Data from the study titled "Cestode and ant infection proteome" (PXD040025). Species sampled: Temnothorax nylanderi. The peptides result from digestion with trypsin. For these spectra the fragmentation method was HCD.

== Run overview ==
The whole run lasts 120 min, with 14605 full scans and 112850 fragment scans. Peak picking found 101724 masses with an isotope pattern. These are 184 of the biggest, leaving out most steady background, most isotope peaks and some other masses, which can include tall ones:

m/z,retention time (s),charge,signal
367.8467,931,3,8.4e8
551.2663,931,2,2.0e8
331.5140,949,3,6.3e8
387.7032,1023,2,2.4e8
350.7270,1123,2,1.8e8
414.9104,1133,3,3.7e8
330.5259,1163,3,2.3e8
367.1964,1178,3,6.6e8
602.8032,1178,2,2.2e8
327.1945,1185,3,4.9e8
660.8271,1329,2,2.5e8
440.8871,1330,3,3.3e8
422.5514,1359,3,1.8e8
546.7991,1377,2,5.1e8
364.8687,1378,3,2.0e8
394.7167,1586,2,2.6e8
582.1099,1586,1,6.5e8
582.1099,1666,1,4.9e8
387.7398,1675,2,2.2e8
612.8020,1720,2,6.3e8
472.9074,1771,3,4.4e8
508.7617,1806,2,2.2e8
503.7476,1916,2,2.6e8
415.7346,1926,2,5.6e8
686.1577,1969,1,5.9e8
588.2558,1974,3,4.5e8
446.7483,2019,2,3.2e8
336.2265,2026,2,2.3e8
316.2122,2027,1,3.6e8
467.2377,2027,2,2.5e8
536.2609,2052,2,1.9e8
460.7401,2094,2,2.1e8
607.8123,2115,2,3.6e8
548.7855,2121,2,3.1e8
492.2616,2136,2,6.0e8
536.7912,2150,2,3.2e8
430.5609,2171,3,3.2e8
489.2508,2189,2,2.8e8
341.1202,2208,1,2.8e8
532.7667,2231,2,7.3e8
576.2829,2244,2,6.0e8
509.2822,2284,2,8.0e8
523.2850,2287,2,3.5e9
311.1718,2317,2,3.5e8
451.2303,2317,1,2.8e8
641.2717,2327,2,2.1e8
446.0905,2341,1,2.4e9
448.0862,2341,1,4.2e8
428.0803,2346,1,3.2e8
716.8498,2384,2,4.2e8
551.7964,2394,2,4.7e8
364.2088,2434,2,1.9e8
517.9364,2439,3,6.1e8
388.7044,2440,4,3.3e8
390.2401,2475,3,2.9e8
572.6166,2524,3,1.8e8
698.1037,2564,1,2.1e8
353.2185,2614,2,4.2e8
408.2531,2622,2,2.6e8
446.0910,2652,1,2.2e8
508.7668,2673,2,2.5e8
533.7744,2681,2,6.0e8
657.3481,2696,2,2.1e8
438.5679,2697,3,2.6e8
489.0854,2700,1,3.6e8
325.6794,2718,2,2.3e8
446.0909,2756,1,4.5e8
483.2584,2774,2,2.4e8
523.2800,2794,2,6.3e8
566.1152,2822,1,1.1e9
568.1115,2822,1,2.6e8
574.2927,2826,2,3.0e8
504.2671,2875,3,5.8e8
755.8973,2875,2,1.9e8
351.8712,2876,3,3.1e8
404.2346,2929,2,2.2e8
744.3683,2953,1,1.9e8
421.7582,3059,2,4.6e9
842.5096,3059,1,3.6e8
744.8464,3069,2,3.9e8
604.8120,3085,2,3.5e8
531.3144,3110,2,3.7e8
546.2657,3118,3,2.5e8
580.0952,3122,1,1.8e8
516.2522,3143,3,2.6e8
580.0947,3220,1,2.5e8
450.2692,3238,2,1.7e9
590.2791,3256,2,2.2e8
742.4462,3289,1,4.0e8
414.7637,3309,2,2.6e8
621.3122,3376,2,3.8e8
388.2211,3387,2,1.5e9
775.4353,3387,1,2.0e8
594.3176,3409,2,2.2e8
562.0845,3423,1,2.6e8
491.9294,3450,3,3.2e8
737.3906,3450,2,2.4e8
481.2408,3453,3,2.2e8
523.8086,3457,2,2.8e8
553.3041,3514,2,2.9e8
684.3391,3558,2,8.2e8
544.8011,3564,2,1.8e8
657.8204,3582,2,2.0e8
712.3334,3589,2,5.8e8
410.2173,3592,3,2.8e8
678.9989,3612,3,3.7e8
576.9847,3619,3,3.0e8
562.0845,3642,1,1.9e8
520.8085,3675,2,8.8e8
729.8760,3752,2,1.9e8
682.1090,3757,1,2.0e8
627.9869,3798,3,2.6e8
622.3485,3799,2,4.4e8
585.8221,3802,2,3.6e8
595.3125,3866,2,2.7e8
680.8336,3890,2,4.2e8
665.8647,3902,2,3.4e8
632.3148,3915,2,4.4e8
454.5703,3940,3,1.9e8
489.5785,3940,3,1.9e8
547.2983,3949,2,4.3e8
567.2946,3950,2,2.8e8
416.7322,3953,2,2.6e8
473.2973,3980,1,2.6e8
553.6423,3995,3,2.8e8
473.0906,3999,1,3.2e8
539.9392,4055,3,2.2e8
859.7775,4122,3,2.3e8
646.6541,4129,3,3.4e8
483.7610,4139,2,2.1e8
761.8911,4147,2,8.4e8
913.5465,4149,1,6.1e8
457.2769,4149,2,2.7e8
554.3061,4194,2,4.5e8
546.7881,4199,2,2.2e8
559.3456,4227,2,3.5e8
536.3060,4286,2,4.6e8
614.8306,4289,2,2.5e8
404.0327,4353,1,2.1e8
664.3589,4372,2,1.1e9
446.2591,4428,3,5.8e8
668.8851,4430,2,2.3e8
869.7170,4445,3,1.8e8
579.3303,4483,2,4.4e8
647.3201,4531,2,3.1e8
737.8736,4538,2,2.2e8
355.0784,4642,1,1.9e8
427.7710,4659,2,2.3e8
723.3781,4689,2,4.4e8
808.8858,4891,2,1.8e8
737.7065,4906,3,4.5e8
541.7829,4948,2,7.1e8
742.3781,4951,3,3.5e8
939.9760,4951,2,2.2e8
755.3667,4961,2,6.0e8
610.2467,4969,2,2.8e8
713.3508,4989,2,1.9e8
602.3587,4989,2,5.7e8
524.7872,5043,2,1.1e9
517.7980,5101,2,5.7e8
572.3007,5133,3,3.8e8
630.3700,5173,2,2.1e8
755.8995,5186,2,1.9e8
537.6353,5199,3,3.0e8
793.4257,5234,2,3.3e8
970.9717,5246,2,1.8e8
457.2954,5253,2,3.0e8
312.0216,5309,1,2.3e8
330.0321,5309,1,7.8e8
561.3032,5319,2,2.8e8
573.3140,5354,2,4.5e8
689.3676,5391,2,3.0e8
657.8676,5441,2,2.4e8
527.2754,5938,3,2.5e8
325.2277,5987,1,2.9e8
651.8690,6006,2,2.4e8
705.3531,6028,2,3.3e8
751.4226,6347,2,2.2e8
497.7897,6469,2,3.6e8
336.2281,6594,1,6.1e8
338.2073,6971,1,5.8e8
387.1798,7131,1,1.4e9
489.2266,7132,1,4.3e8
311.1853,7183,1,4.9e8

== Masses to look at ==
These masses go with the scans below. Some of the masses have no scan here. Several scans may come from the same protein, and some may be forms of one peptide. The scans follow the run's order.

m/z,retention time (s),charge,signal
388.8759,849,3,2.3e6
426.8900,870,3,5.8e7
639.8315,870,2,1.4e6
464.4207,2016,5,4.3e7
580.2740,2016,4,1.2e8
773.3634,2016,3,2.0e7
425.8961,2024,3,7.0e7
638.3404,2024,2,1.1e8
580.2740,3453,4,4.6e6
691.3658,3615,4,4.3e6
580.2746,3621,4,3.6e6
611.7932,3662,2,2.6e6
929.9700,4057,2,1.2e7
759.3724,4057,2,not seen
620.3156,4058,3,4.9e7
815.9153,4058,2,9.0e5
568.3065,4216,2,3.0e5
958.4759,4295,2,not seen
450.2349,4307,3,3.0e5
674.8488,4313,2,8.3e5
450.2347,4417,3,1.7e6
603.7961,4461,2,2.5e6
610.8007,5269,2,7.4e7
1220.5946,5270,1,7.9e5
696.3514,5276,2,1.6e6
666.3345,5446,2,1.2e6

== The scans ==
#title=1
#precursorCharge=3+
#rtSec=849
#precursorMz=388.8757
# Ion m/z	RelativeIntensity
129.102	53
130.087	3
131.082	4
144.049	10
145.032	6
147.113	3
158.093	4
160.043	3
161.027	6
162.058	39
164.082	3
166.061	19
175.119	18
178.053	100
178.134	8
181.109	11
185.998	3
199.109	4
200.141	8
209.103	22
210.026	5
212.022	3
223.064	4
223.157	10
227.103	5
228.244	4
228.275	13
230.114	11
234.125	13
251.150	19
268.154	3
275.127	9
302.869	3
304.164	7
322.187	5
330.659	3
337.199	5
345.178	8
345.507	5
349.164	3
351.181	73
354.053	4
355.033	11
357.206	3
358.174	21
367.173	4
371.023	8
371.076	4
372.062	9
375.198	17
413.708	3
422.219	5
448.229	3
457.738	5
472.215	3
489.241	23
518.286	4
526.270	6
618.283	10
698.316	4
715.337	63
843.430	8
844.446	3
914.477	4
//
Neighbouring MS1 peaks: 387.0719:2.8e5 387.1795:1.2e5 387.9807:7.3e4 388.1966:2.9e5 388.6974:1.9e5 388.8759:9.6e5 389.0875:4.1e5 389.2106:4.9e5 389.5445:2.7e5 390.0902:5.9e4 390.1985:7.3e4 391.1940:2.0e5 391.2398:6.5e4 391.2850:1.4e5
What each peak is:
- 175.119: y1 +R
- 304.164: y2 +E
- 375.198: y3 +A
- 489.241: y4 +N
- 618.283: y5 +E
- 715.337: y6 +P
- 358.174: y6++
- 843.430: y7 +K
- 422.219: y7++
- 914.477: y8 +A
- 457.738: y8++
- 526.270: y9++ +H
- 351.181: y9+++
- 251.150: b2 +LH
- 322.187: b3 +A
- 158.093: y1-NH3
- 472.215: y4-NH3
- 698.316: y6-NH3
- 349.164: y6-H2O++
- 413.708: y7-NH3++
- 223.157: a2
- 337.199: internal-HAK
First choice: LHAKPENAER
Confidence: 99%
Source protein: Pheromone-binding protein Gp-9 (DBV15_09922, A0A4V3S9U5, Temnothorax longispinosus)

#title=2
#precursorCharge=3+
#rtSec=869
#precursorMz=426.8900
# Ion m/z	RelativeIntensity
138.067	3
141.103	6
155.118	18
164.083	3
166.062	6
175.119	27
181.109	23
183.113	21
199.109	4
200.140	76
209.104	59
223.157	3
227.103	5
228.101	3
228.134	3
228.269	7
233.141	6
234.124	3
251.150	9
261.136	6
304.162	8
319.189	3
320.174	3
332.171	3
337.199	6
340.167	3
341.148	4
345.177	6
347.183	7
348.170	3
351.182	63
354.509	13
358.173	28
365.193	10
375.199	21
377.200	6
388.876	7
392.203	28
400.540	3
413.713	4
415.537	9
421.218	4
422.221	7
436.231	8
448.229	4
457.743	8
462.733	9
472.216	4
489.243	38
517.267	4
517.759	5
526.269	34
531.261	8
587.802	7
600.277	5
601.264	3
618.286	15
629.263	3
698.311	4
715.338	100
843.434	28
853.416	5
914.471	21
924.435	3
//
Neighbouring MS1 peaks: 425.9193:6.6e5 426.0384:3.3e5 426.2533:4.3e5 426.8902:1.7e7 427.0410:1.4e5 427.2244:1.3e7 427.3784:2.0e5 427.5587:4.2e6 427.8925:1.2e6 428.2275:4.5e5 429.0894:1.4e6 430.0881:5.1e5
Compared with scan 1, this peptide measures about 114.04 Da heavier. Shared peaks include that scan's y6, y6++, y7, y7++, y8, y8++, y9++ and y9+++. Shifted by that mass: scan 1's b2 to 365.193 (b3 here), b3 to 436.231 (b4 here).
What each peak is:
- 175.119: y1 +R
- 304.162: y2 +E
- 375.199: y3 +A
- 489.243: y4 +N
- 618.286: y5 +E
- 715.338: y6 +P
- 358.173: y6++
- 843.434: y7 +K
- 422.221: y7++
- 914.471: y8 +A
- 457.743: y8++
- 526.269: y9++ +H
- 351.182: y9+++
- 388.876: y10+++ +L
- 228.134: b2 +NL
- 365.193: b3 +H
- 436.231: b4 +A
- 472.216: y4-NH3
- 600.277: y5-H2O
- 601.264: y5-NH3
- 698.311: y6-NH3
- 517.267: y9-H2O++
- 517.759: y9-NH3++
- 347.183: b3-H2O
- 348.170: b3-NH3
- 200.140: a2
- 337.199: a3
- 421.218: parent-NH3+++
- 181.109: internal-HA-CO
- 199.109: internal-PE-CO
- 209.104: internal-HA
- 223.157: internal-LH-CO
- 227.103: internal-PE
- 251.150: internal-LH
- 341.148: internal-PEN
First choice: NLHAKPENAER
Confidence: 99%
Source protein: Pheromone-binding protein Gp-9 (DBV15_09922, A0A4V3S9U5, Temnothorax longispinosus)

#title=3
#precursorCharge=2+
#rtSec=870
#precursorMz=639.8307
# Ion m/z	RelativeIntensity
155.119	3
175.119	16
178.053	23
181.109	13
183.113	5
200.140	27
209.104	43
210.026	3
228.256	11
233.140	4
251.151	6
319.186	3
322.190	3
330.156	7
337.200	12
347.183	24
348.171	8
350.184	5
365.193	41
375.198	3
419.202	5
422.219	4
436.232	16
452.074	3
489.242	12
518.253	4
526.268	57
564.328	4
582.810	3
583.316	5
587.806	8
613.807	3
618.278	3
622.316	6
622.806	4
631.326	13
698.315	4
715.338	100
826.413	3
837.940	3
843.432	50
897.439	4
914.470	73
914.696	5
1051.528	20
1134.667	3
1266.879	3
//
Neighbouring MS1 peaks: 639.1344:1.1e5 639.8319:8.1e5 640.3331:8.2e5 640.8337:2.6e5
Same neutral mass as scan 2, in a different charge state and at about the same time. The peaks in common include scan 2's y3, y4, y5, y6, y7, y7++, y8 and y9++.
What each peak is:
- 175.119: y1 +R
- 375.198: y3 +AE
- 489.242: y4 +N
- 618.278: y5 +E
- 715.338: y6 +P
- 843.432: y7 +K
- 422.219: y7++
- 914.470: y8 +A
- 1051.528: y9 +H
- 526.268: y9++
- 582.810: y10++ +L
- 365.193: b3 +NLH
- 436.232: b4 +A
- 564.328: b5 +K
- 698.315: y6-NH3
- 826.413: y7-NH3
- 897.439: y8-NH3
- 347.183: b3-H2O
- 348.171: b3-NH3
- 419.202: b4-NH3
- 322.190: b6-H2O++
- 200.140: a2
- 337.200: a3
- 181.109: internal-HA-CO
- 209.104: internal-HA
- 251.151: internal-LH
First choice: NLHAKPENAER
Confidence: 99%
Source protein: Pheromone-binding protein Gp-9 (DBV15_09922, A0A4V3S9U5, Temnothorax longispinosus)

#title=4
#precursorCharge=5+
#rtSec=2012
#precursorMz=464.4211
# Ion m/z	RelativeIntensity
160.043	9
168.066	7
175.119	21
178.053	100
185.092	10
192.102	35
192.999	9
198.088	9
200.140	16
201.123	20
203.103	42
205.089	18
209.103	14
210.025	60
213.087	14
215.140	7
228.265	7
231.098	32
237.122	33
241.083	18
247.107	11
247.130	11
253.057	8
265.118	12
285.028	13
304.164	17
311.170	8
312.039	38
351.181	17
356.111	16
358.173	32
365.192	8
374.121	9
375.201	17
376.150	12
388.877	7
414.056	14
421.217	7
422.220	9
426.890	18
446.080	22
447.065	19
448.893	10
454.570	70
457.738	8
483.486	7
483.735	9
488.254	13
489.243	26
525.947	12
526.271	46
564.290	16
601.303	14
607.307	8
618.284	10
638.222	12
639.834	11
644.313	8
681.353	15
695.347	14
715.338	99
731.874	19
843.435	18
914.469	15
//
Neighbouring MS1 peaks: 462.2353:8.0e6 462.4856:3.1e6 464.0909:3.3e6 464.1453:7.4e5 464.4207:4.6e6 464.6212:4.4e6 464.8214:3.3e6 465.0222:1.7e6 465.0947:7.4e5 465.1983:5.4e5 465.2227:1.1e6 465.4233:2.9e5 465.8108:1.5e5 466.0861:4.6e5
What each peak is:
- 175.119: y1 +R
- 304.164: y2 +E
- 375.201: y3 +A
- 489.243: y4 +N
- 618.284: y5 +E
- 715.338: y6 +P
- 358.173: y6++
- 843.435: y7 +K
- 422.220: y7++
- 914.469: y8 +A
- 457.738: y8++
- 265.118: b2 +YT
- 247.107: b2-H2O
- 376.150: b3-H2O
- 237.122: a2
- 356.111: internal-EED-H2O
- 374.121: internal-EED
First choice: YTEEDIM(ox)NNLYAKPENAER at M+2
Confidence: 85%
Source protein: a variant or close relative of Pheromone-binding protein Gp-9 (DBV15_09922, A0A4V3S9U5, Temnothorax longispinosus)

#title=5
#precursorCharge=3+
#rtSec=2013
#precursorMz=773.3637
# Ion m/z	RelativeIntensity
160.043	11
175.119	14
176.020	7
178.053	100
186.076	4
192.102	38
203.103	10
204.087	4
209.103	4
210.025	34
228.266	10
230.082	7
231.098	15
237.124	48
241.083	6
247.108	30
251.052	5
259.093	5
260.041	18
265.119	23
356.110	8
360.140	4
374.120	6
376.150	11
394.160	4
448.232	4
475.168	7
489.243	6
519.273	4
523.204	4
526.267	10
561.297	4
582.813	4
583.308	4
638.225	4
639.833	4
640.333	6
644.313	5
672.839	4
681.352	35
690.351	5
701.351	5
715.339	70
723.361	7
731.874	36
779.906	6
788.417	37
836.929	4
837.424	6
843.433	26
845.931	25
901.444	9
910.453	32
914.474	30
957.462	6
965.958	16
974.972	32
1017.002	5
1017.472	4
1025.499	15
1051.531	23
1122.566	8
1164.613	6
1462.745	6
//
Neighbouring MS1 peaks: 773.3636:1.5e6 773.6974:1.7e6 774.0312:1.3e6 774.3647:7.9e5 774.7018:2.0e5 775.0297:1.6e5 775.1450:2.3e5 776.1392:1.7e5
What each peak is:
- 175.119: y1 +R
- 489.243: y4 +NAE
- 715.339: y6 +PE
- 843.433: y7 +K
- 914.474: y8 +A
- 265.119: b2 +YT
- 394.160: b3 +E
- 523.204: b4 +E
- 638.225: b5 +D
- 1017.472: y17-H2O++
- 247.108: b2-H2O
- 376.150: b3-H2O
- 237.124: a2
- 356.110: internal-EED-H2O
- 360.140: internal-TEE
- 374.120: internal-EED
- 475.168: internal-TEED
First choice: YTEEDIM(ox)NNLYAKPENAER at M+2
Confidence: 80%
Source protein: a variant or close relative of Pheromone-binding protein Gp-9 (DBV15_09922, A0A4V3S9U5, Temnothorax longispinosus), if the peptide is right

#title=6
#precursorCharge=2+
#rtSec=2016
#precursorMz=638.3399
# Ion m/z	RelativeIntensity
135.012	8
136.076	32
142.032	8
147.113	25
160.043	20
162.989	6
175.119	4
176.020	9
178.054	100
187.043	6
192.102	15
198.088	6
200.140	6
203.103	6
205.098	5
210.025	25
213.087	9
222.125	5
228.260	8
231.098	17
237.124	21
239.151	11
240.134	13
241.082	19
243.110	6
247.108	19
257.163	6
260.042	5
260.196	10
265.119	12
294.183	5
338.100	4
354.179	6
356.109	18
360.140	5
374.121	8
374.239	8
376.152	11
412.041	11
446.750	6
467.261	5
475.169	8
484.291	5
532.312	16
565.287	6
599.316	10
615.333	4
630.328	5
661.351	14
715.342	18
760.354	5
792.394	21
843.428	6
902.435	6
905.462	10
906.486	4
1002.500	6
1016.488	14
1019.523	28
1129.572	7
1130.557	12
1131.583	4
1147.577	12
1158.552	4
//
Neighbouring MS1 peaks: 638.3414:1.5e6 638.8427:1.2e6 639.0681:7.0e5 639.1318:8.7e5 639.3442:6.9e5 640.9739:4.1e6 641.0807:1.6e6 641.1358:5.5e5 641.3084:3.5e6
What each peak is:
- 147.113: y1 +K
- 260.196: y2 +I
- 374.239: y3 +N
- 532.312: y5 +GT
- 661.351: y6 +E
- 792.394: y7 +M
- 905.462: y8 +L
- 1019.523: y9 +N
- 1147.577: y10 +Q
- 257.163: b2 +KQ
- 484.291: b4 +NL
- 615.333: b5 +M
- 902.435: b8 +EGT
- 1016.488: b9 +N
- 1129.572: b10 +I
- 565.287: b10++
- 1002.500: y9-NH3
- 1130.557: y10-NH3
- 239.151: b2-H2O
- 240.134: b2-NH3
- 354.179: b3-NH3
- 467.261: b4-NH3
First choice: KQNLMEGTNIK
Confidence: 99%
Source protein: Pheromone-binding protein Gp-9 (DBV15_09922, A0A4V3S9U5, Temnothorax longispinosus)

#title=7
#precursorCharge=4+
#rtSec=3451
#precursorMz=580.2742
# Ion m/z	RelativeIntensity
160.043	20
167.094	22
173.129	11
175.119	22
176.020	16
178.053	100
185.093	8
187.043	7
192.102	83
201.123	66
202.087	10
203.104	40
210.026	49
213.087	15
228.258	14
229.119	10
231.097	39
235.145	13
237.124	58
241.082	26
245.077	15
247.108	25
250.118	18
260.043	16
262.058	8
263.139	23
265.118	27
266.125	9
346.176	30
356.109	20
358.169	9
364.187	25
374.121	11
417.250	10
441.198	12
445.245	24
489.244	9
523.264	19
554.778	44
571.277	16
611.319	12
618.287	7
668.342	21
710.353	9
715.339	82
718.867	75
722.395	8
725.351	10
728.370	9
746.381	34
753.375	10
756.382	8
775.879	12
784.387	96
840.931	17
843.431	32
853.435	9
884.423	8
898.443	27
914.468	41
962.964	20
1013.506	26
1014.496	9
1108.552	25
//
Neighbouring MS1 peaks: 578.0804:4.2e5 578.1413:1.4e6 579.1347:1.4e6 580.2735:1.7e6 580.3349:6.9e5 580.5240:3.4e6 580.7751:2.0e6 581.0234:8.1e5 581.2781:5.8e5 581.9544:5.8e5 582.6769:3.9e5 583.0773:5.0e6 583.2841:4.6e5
What each peak is:
- 175.119: y1 +R
- 489.244: y4 +NAE
- 618.287: y5 +E
- 715.339: y6 +P
- 358.169: y6++
- 843.431: y7 +K
- 914.468: y8 +A
- 265.118: b2 +YT
- 247.108: b2-H2O
- 237.124: a2
First choice: YTEEDIM(ox)NNLYAKPENAER at M+2
Confidence: 70%
Could also be: YTEEDIM(ox)NN(deam)LYAKPENAER at M+1 (10%); YTEEDIM(ox)N(deam)NLYAKPENAER at M+1 (10%)
Either deamidation, or the instrument picked a heavier isotope.
Source protein: a variant or close relative of Pheromone-binding protein Gp-9 (DBV15_09922, A0A4V3S9U5, Temnothorax longispinosus)

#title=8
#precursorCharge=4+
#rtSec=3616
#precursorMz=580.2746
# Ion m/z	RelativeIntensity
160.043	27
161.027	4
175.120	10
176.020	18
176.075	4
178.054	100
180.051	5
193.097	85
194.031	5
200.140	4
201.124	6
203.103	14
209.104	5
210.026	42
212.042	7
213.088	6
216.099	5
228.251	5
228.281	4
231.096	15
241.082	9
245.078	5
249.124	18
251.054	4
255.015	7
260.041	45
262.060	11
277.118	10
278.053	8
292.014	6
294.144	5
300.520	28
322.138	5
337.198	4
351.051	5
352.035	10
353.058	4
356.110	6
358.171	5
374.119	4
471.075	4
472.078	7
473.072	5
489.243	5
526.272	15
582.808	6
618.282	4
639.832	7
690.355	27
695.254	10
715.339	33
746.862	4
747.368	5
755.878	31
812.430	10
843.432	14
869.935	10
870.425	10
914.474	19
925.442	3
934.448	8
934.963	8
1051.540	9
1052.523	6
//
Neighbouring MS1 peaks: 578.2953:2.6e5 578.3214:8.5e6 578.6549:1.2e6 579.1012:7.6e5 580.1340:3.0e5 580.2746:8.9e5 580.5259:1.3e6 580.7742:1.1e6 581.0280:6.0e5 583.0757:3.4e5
What each peak is:
- 175.120: y1 +R
- 489.243: y4 +NAE
- 618.282: y5 +E
- 715.339: y6 +P
- 358.171: y6++
- 843.432: y7 +K
- 914.474: y8 +A
First choice: YTEEDIM(ox)NNLYAKPENAER at M+2
Confidence: 70%
Source protein: a variant or close relative of Pheromone-binding protein Gp-9 (DBV15_09922, A0A4V3S9U5, Temnothorax longispinosus), if the peptide is right

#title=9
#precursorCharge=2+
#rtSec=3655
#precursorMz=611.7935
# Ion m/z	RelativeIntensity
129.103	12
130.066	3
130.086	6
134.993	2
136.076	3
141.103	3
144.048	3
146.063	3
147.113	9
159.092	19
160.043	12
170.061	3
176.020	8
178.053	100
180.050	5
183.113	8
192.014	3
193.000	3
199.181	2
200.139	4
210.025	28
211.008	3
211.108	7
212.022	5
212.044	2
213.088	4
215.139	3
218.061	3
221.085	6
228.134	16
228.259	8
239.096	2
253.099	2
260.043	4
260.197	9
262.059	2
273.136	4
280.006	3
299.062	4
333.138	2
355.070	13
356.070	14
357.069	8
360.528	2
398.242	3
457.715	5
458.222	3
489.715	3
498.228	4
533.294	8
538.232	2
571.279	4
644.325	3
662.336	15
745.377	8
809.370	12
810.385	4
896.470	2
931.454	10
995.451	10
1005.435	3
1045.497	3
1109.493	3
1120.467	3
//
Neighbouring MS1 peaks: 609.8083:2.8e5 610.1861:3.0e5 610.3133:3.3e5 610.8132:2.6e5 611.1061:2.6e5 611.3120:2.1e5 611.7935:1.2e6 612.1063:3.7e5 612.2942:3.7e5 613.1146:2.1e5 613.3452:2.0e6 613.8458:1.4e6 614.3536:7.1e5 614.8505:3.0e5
What each peak is:
- 147.113: y1 +K
- 260.197: y2 +L
- 533.294: y5 +GSE
- 662.336: y6 +E
- 809.370: y7 +M(ox)
- 995.451: y8 +W
- 498.228: y8++
- 1109.493: y9 +N
- 228.134: b2 +LN
- 129.103: y1-H2O
- 130.086: y1-NH3
- 644.325: y6-H2O
- 745.377: y7-CH4SO
- 931.454: y8-CH4SO
- 489.715: y8-NH3++
- 1045.497: y9-CH4SO
- 211.108: b2-NH3
- 200.139: a2
- 159.092: immonium W
First choice: LNWM(ox)EGSELK
Confidence: 99%
Source protein: Pheromone-binding protein Gp-9 (DBV15_09922, A0A4V3S9U5, Temnothorax longispinosus)

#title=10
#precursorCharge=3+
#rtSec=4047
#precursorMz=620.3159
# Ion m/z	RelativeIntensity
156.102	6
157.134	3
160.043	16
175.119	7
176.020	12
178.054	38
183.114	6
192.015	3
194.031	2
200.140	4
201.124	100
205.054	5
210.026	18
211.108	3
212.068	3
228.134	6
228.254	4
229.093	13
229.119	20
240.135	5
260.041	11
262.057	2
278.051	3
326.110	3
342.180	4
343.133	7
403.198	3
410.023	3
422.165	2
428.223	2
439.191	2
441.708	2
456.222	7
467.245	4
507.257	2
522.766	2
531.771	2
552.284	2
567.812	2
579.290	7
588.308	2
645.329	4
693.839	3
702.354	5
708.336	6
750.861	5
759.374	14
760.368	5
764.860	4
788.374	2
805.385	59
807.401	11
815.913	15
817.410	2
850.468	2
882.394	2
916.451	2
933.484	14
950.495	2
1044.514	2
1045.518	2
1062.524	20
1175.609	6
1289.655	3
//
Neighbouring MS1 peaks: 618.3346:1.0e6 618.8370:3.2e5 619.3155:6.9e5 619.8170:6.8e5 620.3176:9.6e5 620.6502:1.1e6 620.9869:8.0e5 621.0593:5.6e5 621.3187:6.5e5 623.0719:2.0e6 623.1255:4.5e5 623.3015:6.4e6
What each peak is:
- 175.119: y1 +R
- 579.290: y4 +FQE
- 708.336: y5 +E
- 805.385: y6 +P
- 403.198: y6++
- 933.484: y7 +K
- 467.245: y7++
- 1062.524: y8 +E
- 531.771: y8++
- 1175.609: y9 +I
- 588.308: y9++
- 1289.655: y10 +N
- 645.329: y10++
- 702.354: y11++ +N
- 759.374: y12++ +N
- 815.913: y13++ +L
- 229.119: b2 +DI
- 916.451: y7-NH3
- 1044.514: y8-H2O
- 522.766: y8-H2O++
- 693.839: y11-NH3++
- 750.861: y12-NH3++
- 807.401: y13-NH3++
- 211.108: b2-H2O
- 552.284: b5-H2O
- 201.124: a2
- 200.140: internal-LN-CO
- 228.134: internal-LN
- 229.093: internal-NN
- 342.180: internal-LNN
- 456.222: internal-LNNN
- 1045.518: y8-H2O 13C
First choice: DILNNNIEKPEFQER
Confidence: 99%
Source protein: Pheromone-binding protein Gp-9 (DBV15_09922, A0A4V3S9U5, Temnothorax longispinosus)

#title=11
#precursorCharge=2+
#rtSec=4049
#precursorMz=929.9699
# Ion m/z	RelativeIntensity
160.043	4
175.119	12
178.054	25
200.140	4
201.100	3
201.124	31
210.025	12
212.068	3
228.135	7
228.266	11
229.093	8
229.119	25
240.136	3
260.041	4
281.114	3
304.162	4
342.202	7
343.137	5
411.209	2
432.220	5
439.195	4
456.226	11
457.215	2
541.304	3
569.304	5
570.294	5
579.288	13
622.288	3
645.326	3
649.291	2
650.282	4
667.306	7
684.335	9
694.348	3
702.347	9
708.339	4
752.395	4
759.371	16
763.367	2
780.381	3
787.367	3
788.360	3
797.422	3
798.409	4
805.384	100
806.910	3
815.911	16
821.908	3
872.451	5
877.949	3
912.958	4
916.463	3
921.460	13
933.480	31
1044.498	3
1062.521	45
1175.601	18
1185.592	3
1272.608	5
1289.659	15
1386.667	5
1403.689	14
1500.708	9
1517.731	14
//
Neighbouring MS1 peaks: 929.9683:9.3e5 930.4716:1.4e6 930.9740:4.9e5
The same neutral mass as scan 10, at another charge and at about the same time. The peaks in common include scan 10's y7, y8, y9, y10, y10++, y11++, y12++ and y13++.
What each peak is:
- 175.119: y1 +R
- 304.162: y2 +E
- 432.220: y3 +Q
- 579.288: y4 +F
- 708.339: y5 +E
- 805.384: y6 +P
- 933.480: y7 +K
- 1062.521: y8 +E
- 1175.601: y9 +I
- 1289.659: y10 +N
- 645.326: y10++
- 1403.689: y11 +N
- 702.347: y11++
- 1517.731: y12 +N
- 759.371: y12++
- 815.911: y13++ +L
- 872.451: y14++ +I
- 229.119: b2 +DI
- 342.202: b3 +L
- 570.294: b5 +NN
- 684.335: b6 +N
- 797.422: b7 +I
- 787.367: y6-H2O
- 788.360: y6-NH3
- 916.463: y7-NH3
- 1044.498: y8-H2O
- 1272.608: y10-NH3
- 1386.667: y11-NH3
- 1500.708: y12-NH3
- 806.910: y13-H2O++
- 667.306: b6-NH3
- 780.381: b7-NH3
- 201.124: a2
- 921.460: parent-NH3++
- 200.140: internal-LN-CO
- 201.100: internal-NN-CO
- 228.135: internal-LN
- 229.093: internal-NN
- 343.137: internal-NNN
First choice: DILNNNIEKPEFQER
Confidence: 99%
Source protein: Pheromone-binding protein Gp-9 (DBV15_09922, A0A4V3S9U5, Temnothorax longispinosus)

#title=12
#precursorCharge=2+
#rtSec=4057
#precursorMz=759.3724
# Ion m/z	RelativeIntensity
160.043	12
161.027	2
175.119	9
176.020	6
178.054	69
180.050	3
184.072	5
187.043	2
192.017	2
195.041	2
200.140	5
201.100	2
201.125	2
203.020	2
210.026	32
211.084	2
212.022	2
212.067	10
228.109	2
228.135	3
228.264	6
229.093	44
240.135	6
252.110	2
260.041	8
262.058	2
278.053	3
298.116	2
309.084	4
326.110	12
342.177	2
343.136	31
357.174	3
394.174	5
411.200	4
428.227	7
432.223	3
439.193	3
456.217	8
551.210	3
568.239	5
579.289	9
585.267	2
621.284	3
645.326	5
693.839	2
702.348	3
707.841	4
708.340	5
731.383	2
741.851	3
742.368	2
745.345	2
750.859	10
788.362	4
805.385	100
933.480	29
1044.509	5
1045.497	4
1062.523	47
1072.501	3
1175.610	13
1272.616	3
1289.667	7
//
Relative to scan 11, this peptide measures about 341.20 Da lighter. Shared peaks include scan 11's y5, y6, y7, y8, y9, y10, y10++ and y11++. Moved by the same mass: scan 11's b5 to 229.093 (b2 here), b6 to 343.136 (b3 here), b7 to 456.217 (b4 here).
What each peak is:
- 175.119: y1 +R
- 432.223: y3 +QE
- 579.289: y4 +F
- 708.340: y5 +E
- 805.385: y6 +P
- 933.480: y7 +K
- 1062.523: y8 +E
- 1175.610: y9 +I
- 1289.667: y10 +N
- 645.326: y10++
- 702.348: y11++ +N
- 229.093: b2 +NN
- 343.136: b3 +N
- 456.217: b4 +I
- 585.267: b5 +E
- 788.362: y6-NH3
- 1044.509: y8-H2O
- 1045.497: y8-NH3
- 1272.616: y10-NH3
- 693.839: y11-NH3++
- 211.084: b2-H2O
- 212.067: b2-NH3
- 326.110: b3-NH3
- 439.193: b4-NH3
- 568.239: b5-NH3
- 201.100: a2
- 428.227: a4
- 750.859: parent-NH3++
- 200.140: internal-NI-CO
- 228.135: internal-NI
- 342.177: internal-NNI
- 357.174: internal-NIE
First choice: NNNIEKPEFQER
Confidence: 99%
Source protein: Pheromone-binding protein Gp-9 (DBV15_09922, A0A4V3S9U5, Temnothorax longispinosus)

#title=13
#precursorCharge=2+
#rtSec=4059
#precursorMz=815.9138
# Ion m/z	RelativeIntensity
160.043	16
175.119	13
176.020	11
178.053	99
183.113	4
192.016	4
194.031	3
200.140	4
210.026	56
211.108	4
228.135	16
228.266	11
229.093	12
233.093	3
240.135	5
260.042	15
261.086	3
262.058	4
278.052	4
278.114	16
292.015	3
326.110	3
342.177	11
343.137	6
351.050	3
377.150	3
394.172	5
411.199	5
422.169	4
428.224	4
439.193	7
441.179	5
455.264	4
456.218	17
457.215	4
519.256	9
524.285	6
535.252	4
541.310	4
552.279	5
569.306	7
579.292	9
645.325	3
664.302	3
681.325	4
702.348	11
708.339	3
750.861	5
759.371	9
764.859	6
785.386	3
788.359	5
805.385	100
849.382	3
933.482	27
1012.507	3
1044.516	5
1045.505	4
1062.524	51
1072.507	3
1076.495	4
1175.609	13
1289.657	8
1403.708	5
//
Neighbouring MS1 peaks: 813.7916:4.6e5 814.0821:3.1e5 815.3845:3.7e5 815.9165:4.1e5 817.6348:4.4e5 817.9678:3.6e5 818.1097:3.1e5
Compared with scan 12, the neutral mass is about 113.08 Da heavier. The peaks in common include scan 12's y5, y6, y7, y8, y9, y10, y10++ and y11++. Moved by the same mass: scan 12's b2 to 342.177 (b3 here), b3 to 456.218 (b4 here), b4 to 569.306 (b5 here).
What each peak is:
- 175.119: y1 +R
- 579.292: y4 +FQE
- 708.339: y5 +E
- 805.385: y6 +P
- 933.482: y7 +K
- 1062.524: y8 +E
- 1175.609: y9 +I
- 1289.657: y10 +N
- 645.325: y10++
- 1403.708: y11 +N
- 702.348: y11++
- 759.371: y12++ +N
- 228.135: b2 +LN
- 342.177: b3 +N
- 456.218: b4 +N
- 569.306: b5 +I
- 788.359: y6-NH3
- 1044.516: y8-H2O
- 1045.505: y8-NH3
- 750.861: y12-NH3++
- 211.108: b2-NH3
- 439.193: b4-NH3
- 552.279: b5-NH3
- 681.325: b6-NH3
- 200.140: a2
- 428.224: a4
- 541.310: a5
- 229.093: internal-NN
- 343.137: internal-NNN
First choice: LNNNIEKPEFQER
Confidence: 99%
Source protein: Pheromone-binding protein Gp-9 (DBV15_09922, A0A4V3S9U5, Temnothorax longispinosus)

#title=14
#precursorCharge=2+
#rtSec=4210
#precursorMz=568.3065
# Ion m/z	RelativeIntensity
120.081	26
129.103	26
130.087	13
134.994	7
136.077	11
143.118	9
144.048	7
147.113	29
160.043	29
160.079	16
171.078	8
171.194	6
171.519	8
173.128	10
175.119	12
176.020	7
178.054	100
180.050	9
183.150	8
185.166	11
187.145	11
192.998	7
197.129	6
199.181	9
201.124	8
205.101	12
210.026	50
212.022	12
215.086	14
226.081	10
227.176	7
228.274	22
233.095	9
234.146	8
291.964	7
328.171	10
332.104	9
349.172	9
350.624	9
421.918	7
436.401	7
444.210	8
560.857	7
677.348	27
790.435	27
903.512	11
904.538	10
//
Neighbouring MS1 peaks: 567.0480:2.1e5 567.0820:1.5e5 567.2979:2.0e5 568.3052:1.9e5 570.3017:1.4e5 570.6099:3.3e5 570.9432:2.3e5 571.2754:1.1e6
What each peak is:
- 147.113: y1 +K
- 234.146: y2 +S
- 349.172: y3 +D
- 677.348: y6 +SQL
- 790.435: y7 +I
- 903.512: y8 +I
- 233.095: b2 +MT
- 129.103: y1-H2O
- 130.087: y1-NH3
- 215.086: b2-H2O
- 328.171: b3-H2O
- 205.101: a2
- 444.210: internal-SQLD
First choice: MTIISQLDSK
Confidence: 99%
Source protein: Pheromone-binding protein Gp-9 (DBV15_09922, A0A4V3S9U5, Temnothorax longispinosus)

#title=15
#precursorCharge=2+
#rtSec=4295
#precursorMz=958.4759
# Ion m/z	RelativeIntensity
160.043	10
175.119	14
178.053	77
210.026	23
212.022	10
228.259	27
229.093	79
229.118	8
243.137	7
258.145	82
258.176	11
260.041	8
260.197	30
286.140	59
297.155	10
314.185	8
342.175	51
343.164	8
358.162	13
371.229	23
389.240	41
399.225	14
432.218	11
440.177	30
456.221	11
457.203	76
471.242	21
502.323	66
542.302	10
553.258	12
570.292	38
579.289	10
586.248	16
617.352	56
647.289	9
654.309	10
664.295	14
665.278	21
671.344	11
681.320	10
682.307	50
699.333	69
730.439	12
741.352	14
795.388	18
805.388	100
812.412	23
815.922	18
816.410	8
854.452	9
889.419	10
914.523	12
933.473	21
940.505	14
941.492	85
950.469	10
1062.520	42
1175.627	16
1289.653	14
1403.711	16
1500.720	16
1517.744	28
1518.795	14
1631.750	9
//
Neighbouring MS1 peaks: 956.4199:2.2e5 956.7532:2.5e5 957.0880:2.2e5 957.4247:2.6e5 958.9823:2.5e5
What each peak is:
- 175.119: y1 +R
- 432.218: y3 +QE
- 579.289: y4 +F
- 805.388: y6 +PE
- 933.473: y7 +K
- 1062.520: y8 +E
- 1175.627: y9 +I
- 1289.653: y10 +N
- 1403.711: y11 +N
- 1517.744: y12 +N
- 815.922: y13++ +L
- 286.140: b2 +(cam)-DI
- 399.225: b3 +L
- 741.352: b6 +NNN
- 854.452: b7 +I
- 1500.720: y12-NH3
- 258.145: a2
- 371.229: a3
- 342.175: internal-LNN
- 456.221: internal-LNNN
First choice: (cam)-DILNNNIEKPEFQER
Confidence: 45%
Could also be: D(cam)ILNNNIEKPEFQER (20%)
Too few site-determining ions to place the modification firmly.
Source protein: Pheromone-binding protein Gp-9 (DBV15_09922, A0A4V3S9U5, Temnothorax longispinosus), if the peptide is right

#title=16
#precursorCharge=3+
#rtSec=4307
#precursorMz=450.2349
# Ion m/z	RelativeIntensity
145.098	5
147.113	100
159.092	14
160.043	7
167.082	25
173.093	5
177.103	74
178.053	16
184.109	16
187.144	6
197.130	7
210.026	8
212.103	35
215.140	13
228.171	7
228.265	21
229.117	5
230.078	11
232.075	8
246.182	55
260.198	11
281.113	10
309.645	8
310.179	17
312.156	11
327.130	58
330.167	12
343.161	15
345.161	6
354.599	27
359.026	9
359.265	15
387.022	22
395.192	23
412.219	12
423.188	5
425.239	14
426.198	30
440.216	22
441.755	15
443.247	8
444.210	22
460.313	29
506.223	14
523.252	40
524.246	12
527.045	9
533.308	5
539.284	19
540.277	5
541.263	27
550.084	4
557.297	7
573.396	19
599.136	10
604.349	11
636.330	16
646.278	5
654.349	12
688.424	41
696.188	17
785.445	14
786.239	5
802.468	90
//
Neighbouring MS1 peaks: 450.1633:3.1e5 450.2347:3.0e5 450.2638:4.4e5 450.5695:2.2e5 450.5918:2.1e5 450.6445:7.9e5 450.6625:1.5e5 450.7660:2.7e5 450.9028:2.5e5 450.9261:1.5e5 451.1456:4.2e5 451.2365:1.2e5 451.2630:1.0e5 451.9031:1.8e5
What each peak is:
- 147.113: y1 +K
- 260.198: y2 +L
- 187.144: y3++ +I
- 533.308: y4 +C(cam)
- 604.349: y5 +A
- 646.278: b5
- 159.092: immonium W
First choice: KNGC(cam)WVAC(cam)ILK
Confidence: 90%
Source protein: Pheromone-binding protein Gp-9 (DBV15_09922, A0A4V3S9U5, Temnothorax longispinosus)

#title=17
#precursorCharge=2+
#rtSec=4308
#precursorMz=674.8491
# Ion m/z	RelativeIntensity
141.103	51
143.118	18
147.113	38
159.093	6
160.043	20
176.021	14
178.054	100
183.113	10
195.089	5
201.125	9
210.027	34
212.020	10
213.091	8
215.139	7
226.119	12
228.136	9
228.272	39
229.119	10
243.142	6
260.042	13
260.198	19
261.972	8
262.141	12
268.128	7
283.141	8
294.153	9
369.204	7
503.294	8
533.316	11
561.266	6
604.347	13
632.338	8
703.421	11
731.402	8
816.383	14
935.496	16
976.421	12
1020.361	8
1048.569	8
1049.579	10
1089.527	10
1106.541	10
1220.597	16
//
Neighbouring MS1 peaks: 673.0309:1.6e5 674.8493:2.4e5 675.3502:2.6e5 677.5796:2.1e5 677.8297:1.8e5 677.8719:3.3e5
Same neutral mass as scan 16, at another charge and at about the same time. Shared peaks include that scan's y1, y2, y4 and y5.
What each peak is:
- 147.113: y1 +K
- 260.198: y2 +L
- 533.316: y4 +C(cam)I
- 604.347: y5 +A
- 703.421: y6 +V
- 1106.541: y9 +GC(cam)W
- 1220.597: y10 +N
- 243.142: b2 +KN
- 816.383: b7
- 976.421: b8 +C(cam)
- 1089.527: y9-NH3
- 226.119: b2-NH3
- 283.141: b3-NH3
- 159.093: immonium W
First choice: KNGC(cam)WVAC(cam)ILK
Confidence: 99%
Source protein: Pheromone-binding protein Gp-9 (DBV15_09922, A0A4V3S9U5, Temnothorax longispinosus)

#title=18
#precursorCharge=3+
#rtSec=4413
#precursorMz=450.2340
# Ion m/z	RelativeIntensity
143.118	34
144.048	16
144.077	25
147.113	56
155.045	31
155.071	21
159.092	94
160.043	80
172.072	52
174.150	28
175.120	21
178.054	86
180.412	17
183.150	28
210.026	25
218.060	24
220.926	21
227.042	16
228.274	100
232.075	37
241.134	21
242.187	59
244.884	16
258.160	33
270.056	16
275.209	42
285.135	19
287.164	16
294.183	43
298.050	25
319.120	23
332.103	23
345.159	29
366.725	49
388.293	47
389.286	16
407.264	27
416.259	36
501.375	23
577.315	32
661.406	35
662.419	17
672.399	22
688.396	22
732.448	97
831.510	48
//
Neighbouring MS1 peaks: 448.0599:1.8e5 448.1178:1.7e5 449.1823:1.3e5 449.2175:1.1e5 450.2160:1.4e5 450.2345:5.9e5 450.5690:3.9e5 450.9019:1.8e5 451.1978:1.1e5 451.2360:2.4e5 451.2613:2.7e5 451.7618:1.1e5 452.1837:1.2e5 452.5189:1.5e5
What each peak is:
- 147.113: y1 +K
- 275.209: y2 +K
- 388.293: y3 +L
- 501.375: y4 +I
- 661.406: y5 +C(cam)
- 732.448: y6 +A
- 366.725: y6++
- 831.510: y7 +V
- 416.259: y7++
- 172.072: b2 +NG
- 332.103: b3 +C(cam)
- 155.045: b2-NH3
- 144.077: a2
- 218.060: internal-GC(cam)
- 232.075: internal-AC(cam)
- 242.187: internal-LK
- 345.159: internal-AC(cam)I
- 159.092: immonium W
First choice: NGC(cam)WVAC(cam)ILKK
Confidence: 99%
Source protein: Pheromone-binding protein Gp-9 (DBV15_09922, A0A4V3S9U5, Temnothorax longispinosus)

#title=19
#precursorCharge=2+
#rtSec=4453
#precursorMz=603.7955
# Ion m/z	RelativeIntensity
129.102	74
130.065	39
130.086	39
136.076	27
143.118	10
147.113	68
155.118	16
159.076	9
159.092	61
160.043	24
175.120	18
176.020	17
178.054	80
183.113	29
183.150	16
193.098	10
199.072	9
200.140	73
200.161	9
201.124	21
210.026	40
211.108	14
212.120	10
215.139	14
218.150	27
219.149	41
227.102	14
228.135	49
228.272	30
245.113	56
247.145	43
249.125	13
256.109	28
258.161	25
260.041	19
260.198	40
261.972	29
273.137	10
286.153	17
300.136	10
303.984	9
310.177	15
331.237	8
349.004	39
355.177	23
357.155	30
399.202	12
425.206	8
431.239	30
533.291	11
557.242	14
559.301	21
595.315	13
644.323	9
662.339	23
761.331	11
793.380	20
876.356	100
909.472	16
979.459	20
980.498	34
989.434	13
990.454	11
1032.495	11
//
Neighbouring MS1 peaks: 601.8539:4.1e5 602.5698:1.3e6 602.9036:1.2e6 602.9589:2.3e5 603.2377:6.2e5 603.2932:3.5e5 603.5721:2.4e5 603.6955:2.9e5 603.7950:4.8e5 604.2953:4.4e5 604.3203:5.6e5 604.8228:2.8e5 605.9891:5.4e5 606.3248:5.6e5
Relative to scan 9, this peptide measures about 16.00 Da lighter. The peaks in common include scan 9's b2, y1, y2, y5 and y6. Moved by the same mass: that scan's y7 to 793.380, y8 to 979.459.
What each peak is:
- 147.113: y1 +K
- 260.198: y2 +L
- 533.291: y5 +GSE
- 662.339: y6 +E
- 793.380: y7 +M
- 979.459: y8 +W
- 228.135: b2 +LN
- 129.102: y1-H2O
- 130.086: y1-NH3
- 644.323: y6-H2O
- 211.108: b2-NH3
- 200.140: a2
- 159.092: immonium W
First choice: LNWMEGSELK
Confidence: 99%
Source protein: Pheromone-binding protein Gp-9 (DBV15_09922, A0A4V3S9U5, Temnothorax longispinosus)

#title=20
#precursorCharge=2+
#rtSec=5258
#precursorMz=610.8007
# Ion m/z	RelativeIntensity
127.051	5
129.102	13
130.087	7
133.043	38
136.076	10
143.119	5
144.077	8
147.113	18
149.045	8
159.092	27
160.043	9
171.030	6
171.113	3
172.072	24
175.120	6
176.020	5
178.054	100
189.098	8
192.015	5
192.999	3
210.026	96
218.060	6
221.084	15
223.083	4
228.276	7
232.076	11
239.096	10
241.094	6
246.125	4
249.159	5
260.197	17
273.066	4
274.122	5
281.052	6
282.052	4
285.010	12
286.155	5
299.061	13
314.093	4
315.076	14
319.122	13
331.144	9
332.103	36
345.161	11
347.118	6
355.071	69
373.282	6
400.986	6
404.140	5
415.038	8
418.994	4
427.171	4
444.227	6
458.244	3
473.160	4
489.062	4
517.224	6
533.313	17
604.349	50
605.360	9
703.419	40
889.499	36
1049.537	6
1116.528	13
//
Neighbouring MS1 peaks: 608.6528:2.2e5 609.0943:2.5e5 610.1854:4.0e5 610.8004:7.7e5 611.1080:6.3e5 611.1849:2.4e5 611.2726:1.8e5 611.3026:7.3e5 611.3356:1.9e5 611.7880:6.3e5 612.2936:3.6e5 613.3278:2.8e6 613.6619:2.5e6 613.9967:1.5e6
Against scan 18, this peptide measures about 128.09 Da lighter. The peaks in common include that scan's b2, b3 and y1. Moved by the same mass: scan 18's y3 to 260.197 (y2 here), y4 to 373.282 (y3 here), y5 to 533.313 (y4 here), y6 to 604.349 (y5 here), y7 to 703.419 (y6 here).
What each peak is:
- 147.113: y1 +K
- 260.197: y2 +L
- 373.282: y3 +I
- 533.313: y4 +C(cam)
- 604.349: y5 +A
- 703.419: y6 +V
- 889.499: y7 +W
- 1049.537: y8 +C(cam)
- 172.072: b2 +NG
- 332.103: b3 +C(cam)
- 129.102: y1-H2O
- 130.087: y1-NH3
- 314.093: b3-H2O
- 315.076: b3-NH3
- 144.077: a2
- 331.144: internal-VAC(cam)
- 345.161: internal-AC(cam)I
- 404.140: internal-GC(cam)W
- 444.227: internal-VAC(cam)I
- 458.244: internal-AC(cam)IL
- 517.224: internal-C(cam)WVA
- 133.043: immonium C(cam)
- 159.092: immonium W
First choice: NGC(cam)WVAC(cam)ILK
Confidence: 99%
Source protein: Pheromone-binding protein Gp-9 (DBV15_09922, A0A4V3S9U5, Temnothorax longispinosus)

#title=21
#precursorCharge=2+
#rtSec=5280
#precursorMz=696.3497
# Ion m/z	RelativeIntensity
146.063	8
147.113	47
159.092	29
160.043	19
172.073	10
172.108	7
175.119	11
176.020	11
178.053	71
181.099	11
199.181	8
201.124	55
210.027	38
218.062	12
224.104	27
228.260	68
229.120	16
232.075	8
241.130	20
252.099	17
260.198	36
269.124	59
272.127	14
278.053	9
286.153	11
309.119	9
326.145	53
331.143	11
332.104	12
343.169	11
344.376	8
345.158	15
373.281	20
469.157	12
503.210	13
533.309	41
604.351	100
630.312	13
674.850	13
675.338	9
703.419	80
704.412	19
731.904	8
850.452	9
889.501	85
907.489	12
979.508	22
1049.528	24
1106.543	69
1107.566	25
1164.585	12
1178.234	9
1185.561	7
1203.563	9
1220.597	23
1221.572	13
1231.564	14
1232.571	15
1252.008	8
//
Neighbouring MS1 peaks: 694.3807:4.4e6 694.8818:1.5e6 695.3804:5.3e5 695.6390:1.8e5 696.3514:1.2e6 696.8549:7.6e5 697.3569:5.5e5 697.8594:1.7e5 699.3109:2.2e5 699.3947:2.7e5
Relative to scan 17, this peptide measures about 43.00 Da heavier. The peaks in common include that scan's y1, y2, y4, y5, y6, y9 and y10.
What each peak is:
- 147.113: y1 +K
- 260.198: y2 +L
- 373.281: y3 +I
- 533.309: y4 +C(cam)
- 604.351: y5 +A
- 703.419: y6 +V
- 889.501: y7 +W
- 1049.528: y8 +C(cam)
- 1106.543: y9 +G
- 1220.597: y10 +N
- 172.108: b1 +(carb)-K
- 286.153: b2 +N
- 343.169: b3 +G
- 503.210: b4 +C(cam)
- 1203.563: y10-NH3
- 269.124: b2-NH3
- 326.145: b3-NH3
- 172.073: internal-NG
- 218.062: internal-GC(cam)
- 232.075: internal-AC(cam)
- 331.143: internal-VAC(cam)
- 332.104: internal-NGC(cam)
- 345.158: internal-AC(cam)I
- 159.092: immonium W
First choice: (carb)-KNGC(cam)WVAC(cam)ILK
Confidence: 70%
Could also be: K(carb)NGC(cam)WVAC(cam)ILK (20%)
Too few site-determining ions to place the modification firmly.
Source protein: Pheromone-binding protein Gp-9 (DBV15_09922, A0A4V3S9U5, Temnothorax longispinosus)

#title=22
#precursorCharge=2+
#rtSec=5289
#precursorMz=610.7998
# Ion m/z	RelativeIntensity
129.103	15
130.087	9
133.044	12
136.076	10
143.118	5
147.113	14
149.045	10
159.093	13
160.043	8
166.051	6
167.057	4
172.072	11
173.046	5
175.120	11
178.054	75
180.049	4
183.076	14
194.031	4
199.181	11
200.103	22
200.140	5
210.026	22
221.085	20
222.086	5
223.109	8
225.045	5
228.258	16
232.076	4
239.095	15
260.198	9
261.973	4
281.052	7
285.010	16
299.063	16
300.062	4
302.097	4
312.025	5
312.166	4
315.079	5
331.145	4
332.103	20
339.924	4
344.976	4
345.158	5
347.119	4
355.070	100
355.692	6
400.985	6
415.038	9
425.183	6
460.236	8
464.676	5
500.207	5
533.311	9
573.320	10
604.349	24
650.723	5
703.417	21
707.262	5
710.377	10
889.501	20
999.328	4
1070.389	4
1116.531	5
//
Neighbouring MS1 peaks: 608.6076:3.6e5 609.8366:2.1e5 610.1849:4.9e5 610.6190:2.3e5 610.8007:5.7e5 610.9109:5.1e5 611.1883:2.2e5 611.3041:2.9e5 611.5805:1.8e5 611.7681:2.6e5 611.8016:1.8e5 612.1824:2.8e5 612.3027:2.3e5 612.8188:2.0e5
Same precursor as scan 20. Shared peaks include that scan's b2, b3, y1, y2, y4, y5, y6 and y7.
What each peak is:
- 147.113: y1 +K
- 260.198: y2 +L
- 533.311: y4 +C(cam)I
- 604.349: y5 +A
- 703.417: y6 +V
- 889.501: y7 +W
- 172.072: b2 +NG
- 332.103: b3 +C(cam)
- 129.103: y1-H2O
- 130.087: y1-NH3
- 315.079: b3-NH3
- 331.145: internal-VAC(cam)
- 345.158: internal-AC(cam)I
- 133.044: immonium C(cam)
- 159.093: immonium W
First choice: NGC(cam)WVAC(cam)ILK
Confidence: 99%
Source protein: Pheromone-binding protein Gp-9 (DBV15_09922, A0A4V3S9U5, Temnothorax longispinosus)

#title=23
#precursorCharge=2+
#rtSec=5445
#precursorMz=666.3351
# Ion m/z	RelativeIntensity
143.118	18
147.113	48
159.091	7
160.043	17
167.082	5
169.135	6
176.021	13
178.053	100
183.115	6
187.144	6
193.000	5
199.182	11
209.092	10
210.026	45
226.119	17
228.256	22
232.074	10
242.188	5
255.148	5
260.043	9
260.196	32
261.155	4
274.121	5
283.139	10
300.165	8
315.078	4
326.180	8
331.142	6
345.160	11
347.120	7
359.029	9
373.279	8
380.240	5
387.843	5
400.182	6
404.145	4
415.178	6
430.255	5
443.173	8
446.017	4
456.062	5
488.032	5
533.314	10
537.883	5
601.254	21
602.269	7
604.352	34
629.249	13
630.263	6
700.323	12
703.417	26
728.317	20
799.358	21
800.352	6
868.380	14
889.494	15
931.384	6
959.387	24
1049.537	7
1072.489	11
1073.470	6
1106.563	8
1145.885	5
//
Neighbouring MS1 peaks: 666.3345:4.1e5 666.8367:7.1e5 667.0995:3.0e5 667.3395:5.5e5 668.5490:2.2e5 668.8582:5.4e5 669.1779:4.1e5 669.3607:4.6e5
Against scan 16, this peptide measures about 17.03 Da lighter. Shared peaks include scan 16's y1, y2, y4 and y5. Shifted by that mass: that scan's b5 to 629.249.
What each peak is:
- 147.113: y1 +K
- 260.196: y2 +L
- 373.279: y3 +I
- 533.314: y4 +C(cam)
- 604.352: y5 +A
- 703.417: y6 +V
- 889.494: y7 +W
- 1049.537: y8 +C(cam)
- 1106.563: y9 +G
- 226.119: b2 +KN(-nh3)
- 283.139: b3 +G
- 443.173: b4 +C(cam)
- 629.249: b5 +W
- 728.317: b6 +V
- 799.358: b7 +A
- 400.182: b7++
- 959.387: b8 +C(cam)
- 1072.489: b9 +I
- 242.188: y2-H2O
- 209.092: b2-NH3
- 255.148: a3
- 415.178: a4
- 601.254: a5
- 700.323: a6
- 232.074: internal-AC(cam)
- 274.121: internal-C(cam)I
- 315.078: internal-N(-nh3)GC(cam)
- 331.142: internal-VAC(cam)
- 345.160: internal-AC(cam)I
- 347.120: internal-C(cam)W
- 159.091: immonium W
First choice: KN(-nh3)GC(cam)WVAC(cam)ILK
Confidence: 75%
Source protein: Pheromone-binding protein Gp-9 (DBV15_09922, A0A4V3S9U5, Temnothorax longispinosus), if the peptide is right

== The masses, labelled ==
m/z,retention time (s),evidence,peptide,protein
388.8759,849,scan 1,LHAKPENAER,Pheromone-binding protein Gp-9 (A0A4V3S9U5)
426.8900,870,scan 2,NLHAKPENAER,Pheromone-binding protein Gp-9 (A0A4V3S9U5)
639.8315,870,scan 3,NLHAKPENAER,Pheromone-binding protein Gp-9 (A0A4V3S9U5)
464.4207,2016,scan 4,YTEEDIM(ox)NNLYAKPENAER at M+2,a variant or close relative of Pheromone-binding protein Gp-9 (A0A4V3S9U5)
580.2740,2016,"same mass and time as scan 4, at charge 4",YTEEDIM(ox)NNLYAKPENAER at M+2,a variant or close relative of Pheromone-binding protein Gp-9 (A0A4V3S9U5)
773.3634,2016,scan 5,YTEEDIM(ox)NNLYAKPENAER at M+2 (uncertain),"a variant or close relative of Pheromone-binding protein Gp-9 (A0A4V3S9U5), if the peptide is right"
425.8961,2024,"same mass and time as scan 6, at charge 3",KQNLMEGTNIK,Pheromone-binding protein Gp-9 (A0A4V3S9U5)
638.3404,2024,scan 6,KQNLMEGTNIK,Pheromone-binding protein Gp-9 (A0A4V3S9U5)
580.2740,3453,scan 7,YTEEDIM(ox)NNLYAKPENAER at M+2 (uncertain),a variant or close relative of Pheromone-binding protein Gp-9 (A0A4V3S9U5)
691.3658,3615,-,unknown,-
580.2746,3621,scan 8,YTEEDIM(ox)NNLYAKPENAER at M+2 (uncertain),"a variant or close relative of Pheromone-binding protein Gp-9 (A0A4V3S9U5), if the peptide is right"
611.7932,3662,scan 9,LNWM(ox)EGSELK,Pheromone-binding protein Gp-9 (A0A4V3S9U5)
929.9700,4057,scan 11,DILNNNIEKPEFQER,Pheromone-binding protein Gp-9 (A0A4V3S9U5)
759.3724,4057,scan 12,NNNIEKPEFQER,Pheromone-binding protein Gp-9 (A0A4V3S9U5)
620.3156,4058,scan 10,DILNNNIEKPEFQER,Pheromone-binding protein Gp-9 (A0A4V3S9U5)
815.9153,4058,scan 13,LNNNIEKPEFQER,Pheromone-binding protein Gp-9 (A0A4V3S9U5)
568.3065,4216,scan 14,MTIISQLDSK,Pheromone-binding protein Gp-9 (A0A4V3S9U5)
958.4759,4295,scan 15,(cam)-DILNNNIEKPEFQER (only a guess),"Pheromone-binding protein Gp-9 (A0A4V3S9U5), if the peptide is right"
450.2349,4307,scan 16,KNGC(cam)WVAC(cam)ILK,Pheromone-binding protein Gp-9 (A0A4V3S9U5)
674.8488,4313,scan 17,KNGC(cam)WVAC(cam)ILK,Pheromone-binding protein Gp-9 (A0A4V3S9U5)
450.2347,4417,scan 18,NGC(cam)WVAC(cam)ILKK,Pheromone-binding protein Gp-9 (A0A4V3S9U5)
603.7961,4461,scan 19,LNWMEGSELK,Pheromone-binding protein Gp-9 (A0A4V3S9U5)
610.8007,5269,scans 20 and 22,NGC(cam)WVAC(cam)ILK,Pheromone-binding protein Gp-9 (A0A4V3S9U5)
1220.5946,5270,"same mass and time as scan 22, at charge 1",NGC(cam)WVAC(cam)ILK,Pheromone-binding protein Gp-9 (A0A4V3S9U5)
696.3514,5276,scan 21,(carb)-KNGC(cam)WVAC(cam)ILK (site uncertain),Pheromone-binding protein Gp-9 (A0A4V3S9U5)
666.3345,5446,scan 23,KN(-nh3)GC(cam)WVAC(cam)ILK (uncertain),"Pheromone-binding protein Gp-9 (A0A4V3S9U5), if the peptide is right"

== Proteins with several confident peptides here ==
- Scans 1, 2, 3, 4, 6, 7, 9, 10, 11, 12, 13, 14, 16, 17, 18, 19, 20, 21 and 22: 12 peptides of Pheromone-binding protein Gp-9 (DBV15_09922, A0A4V3S9U5, Temnothorax longispinosus) or of its close relatives. Scans 5, 8, 15 and 23 may belong here too.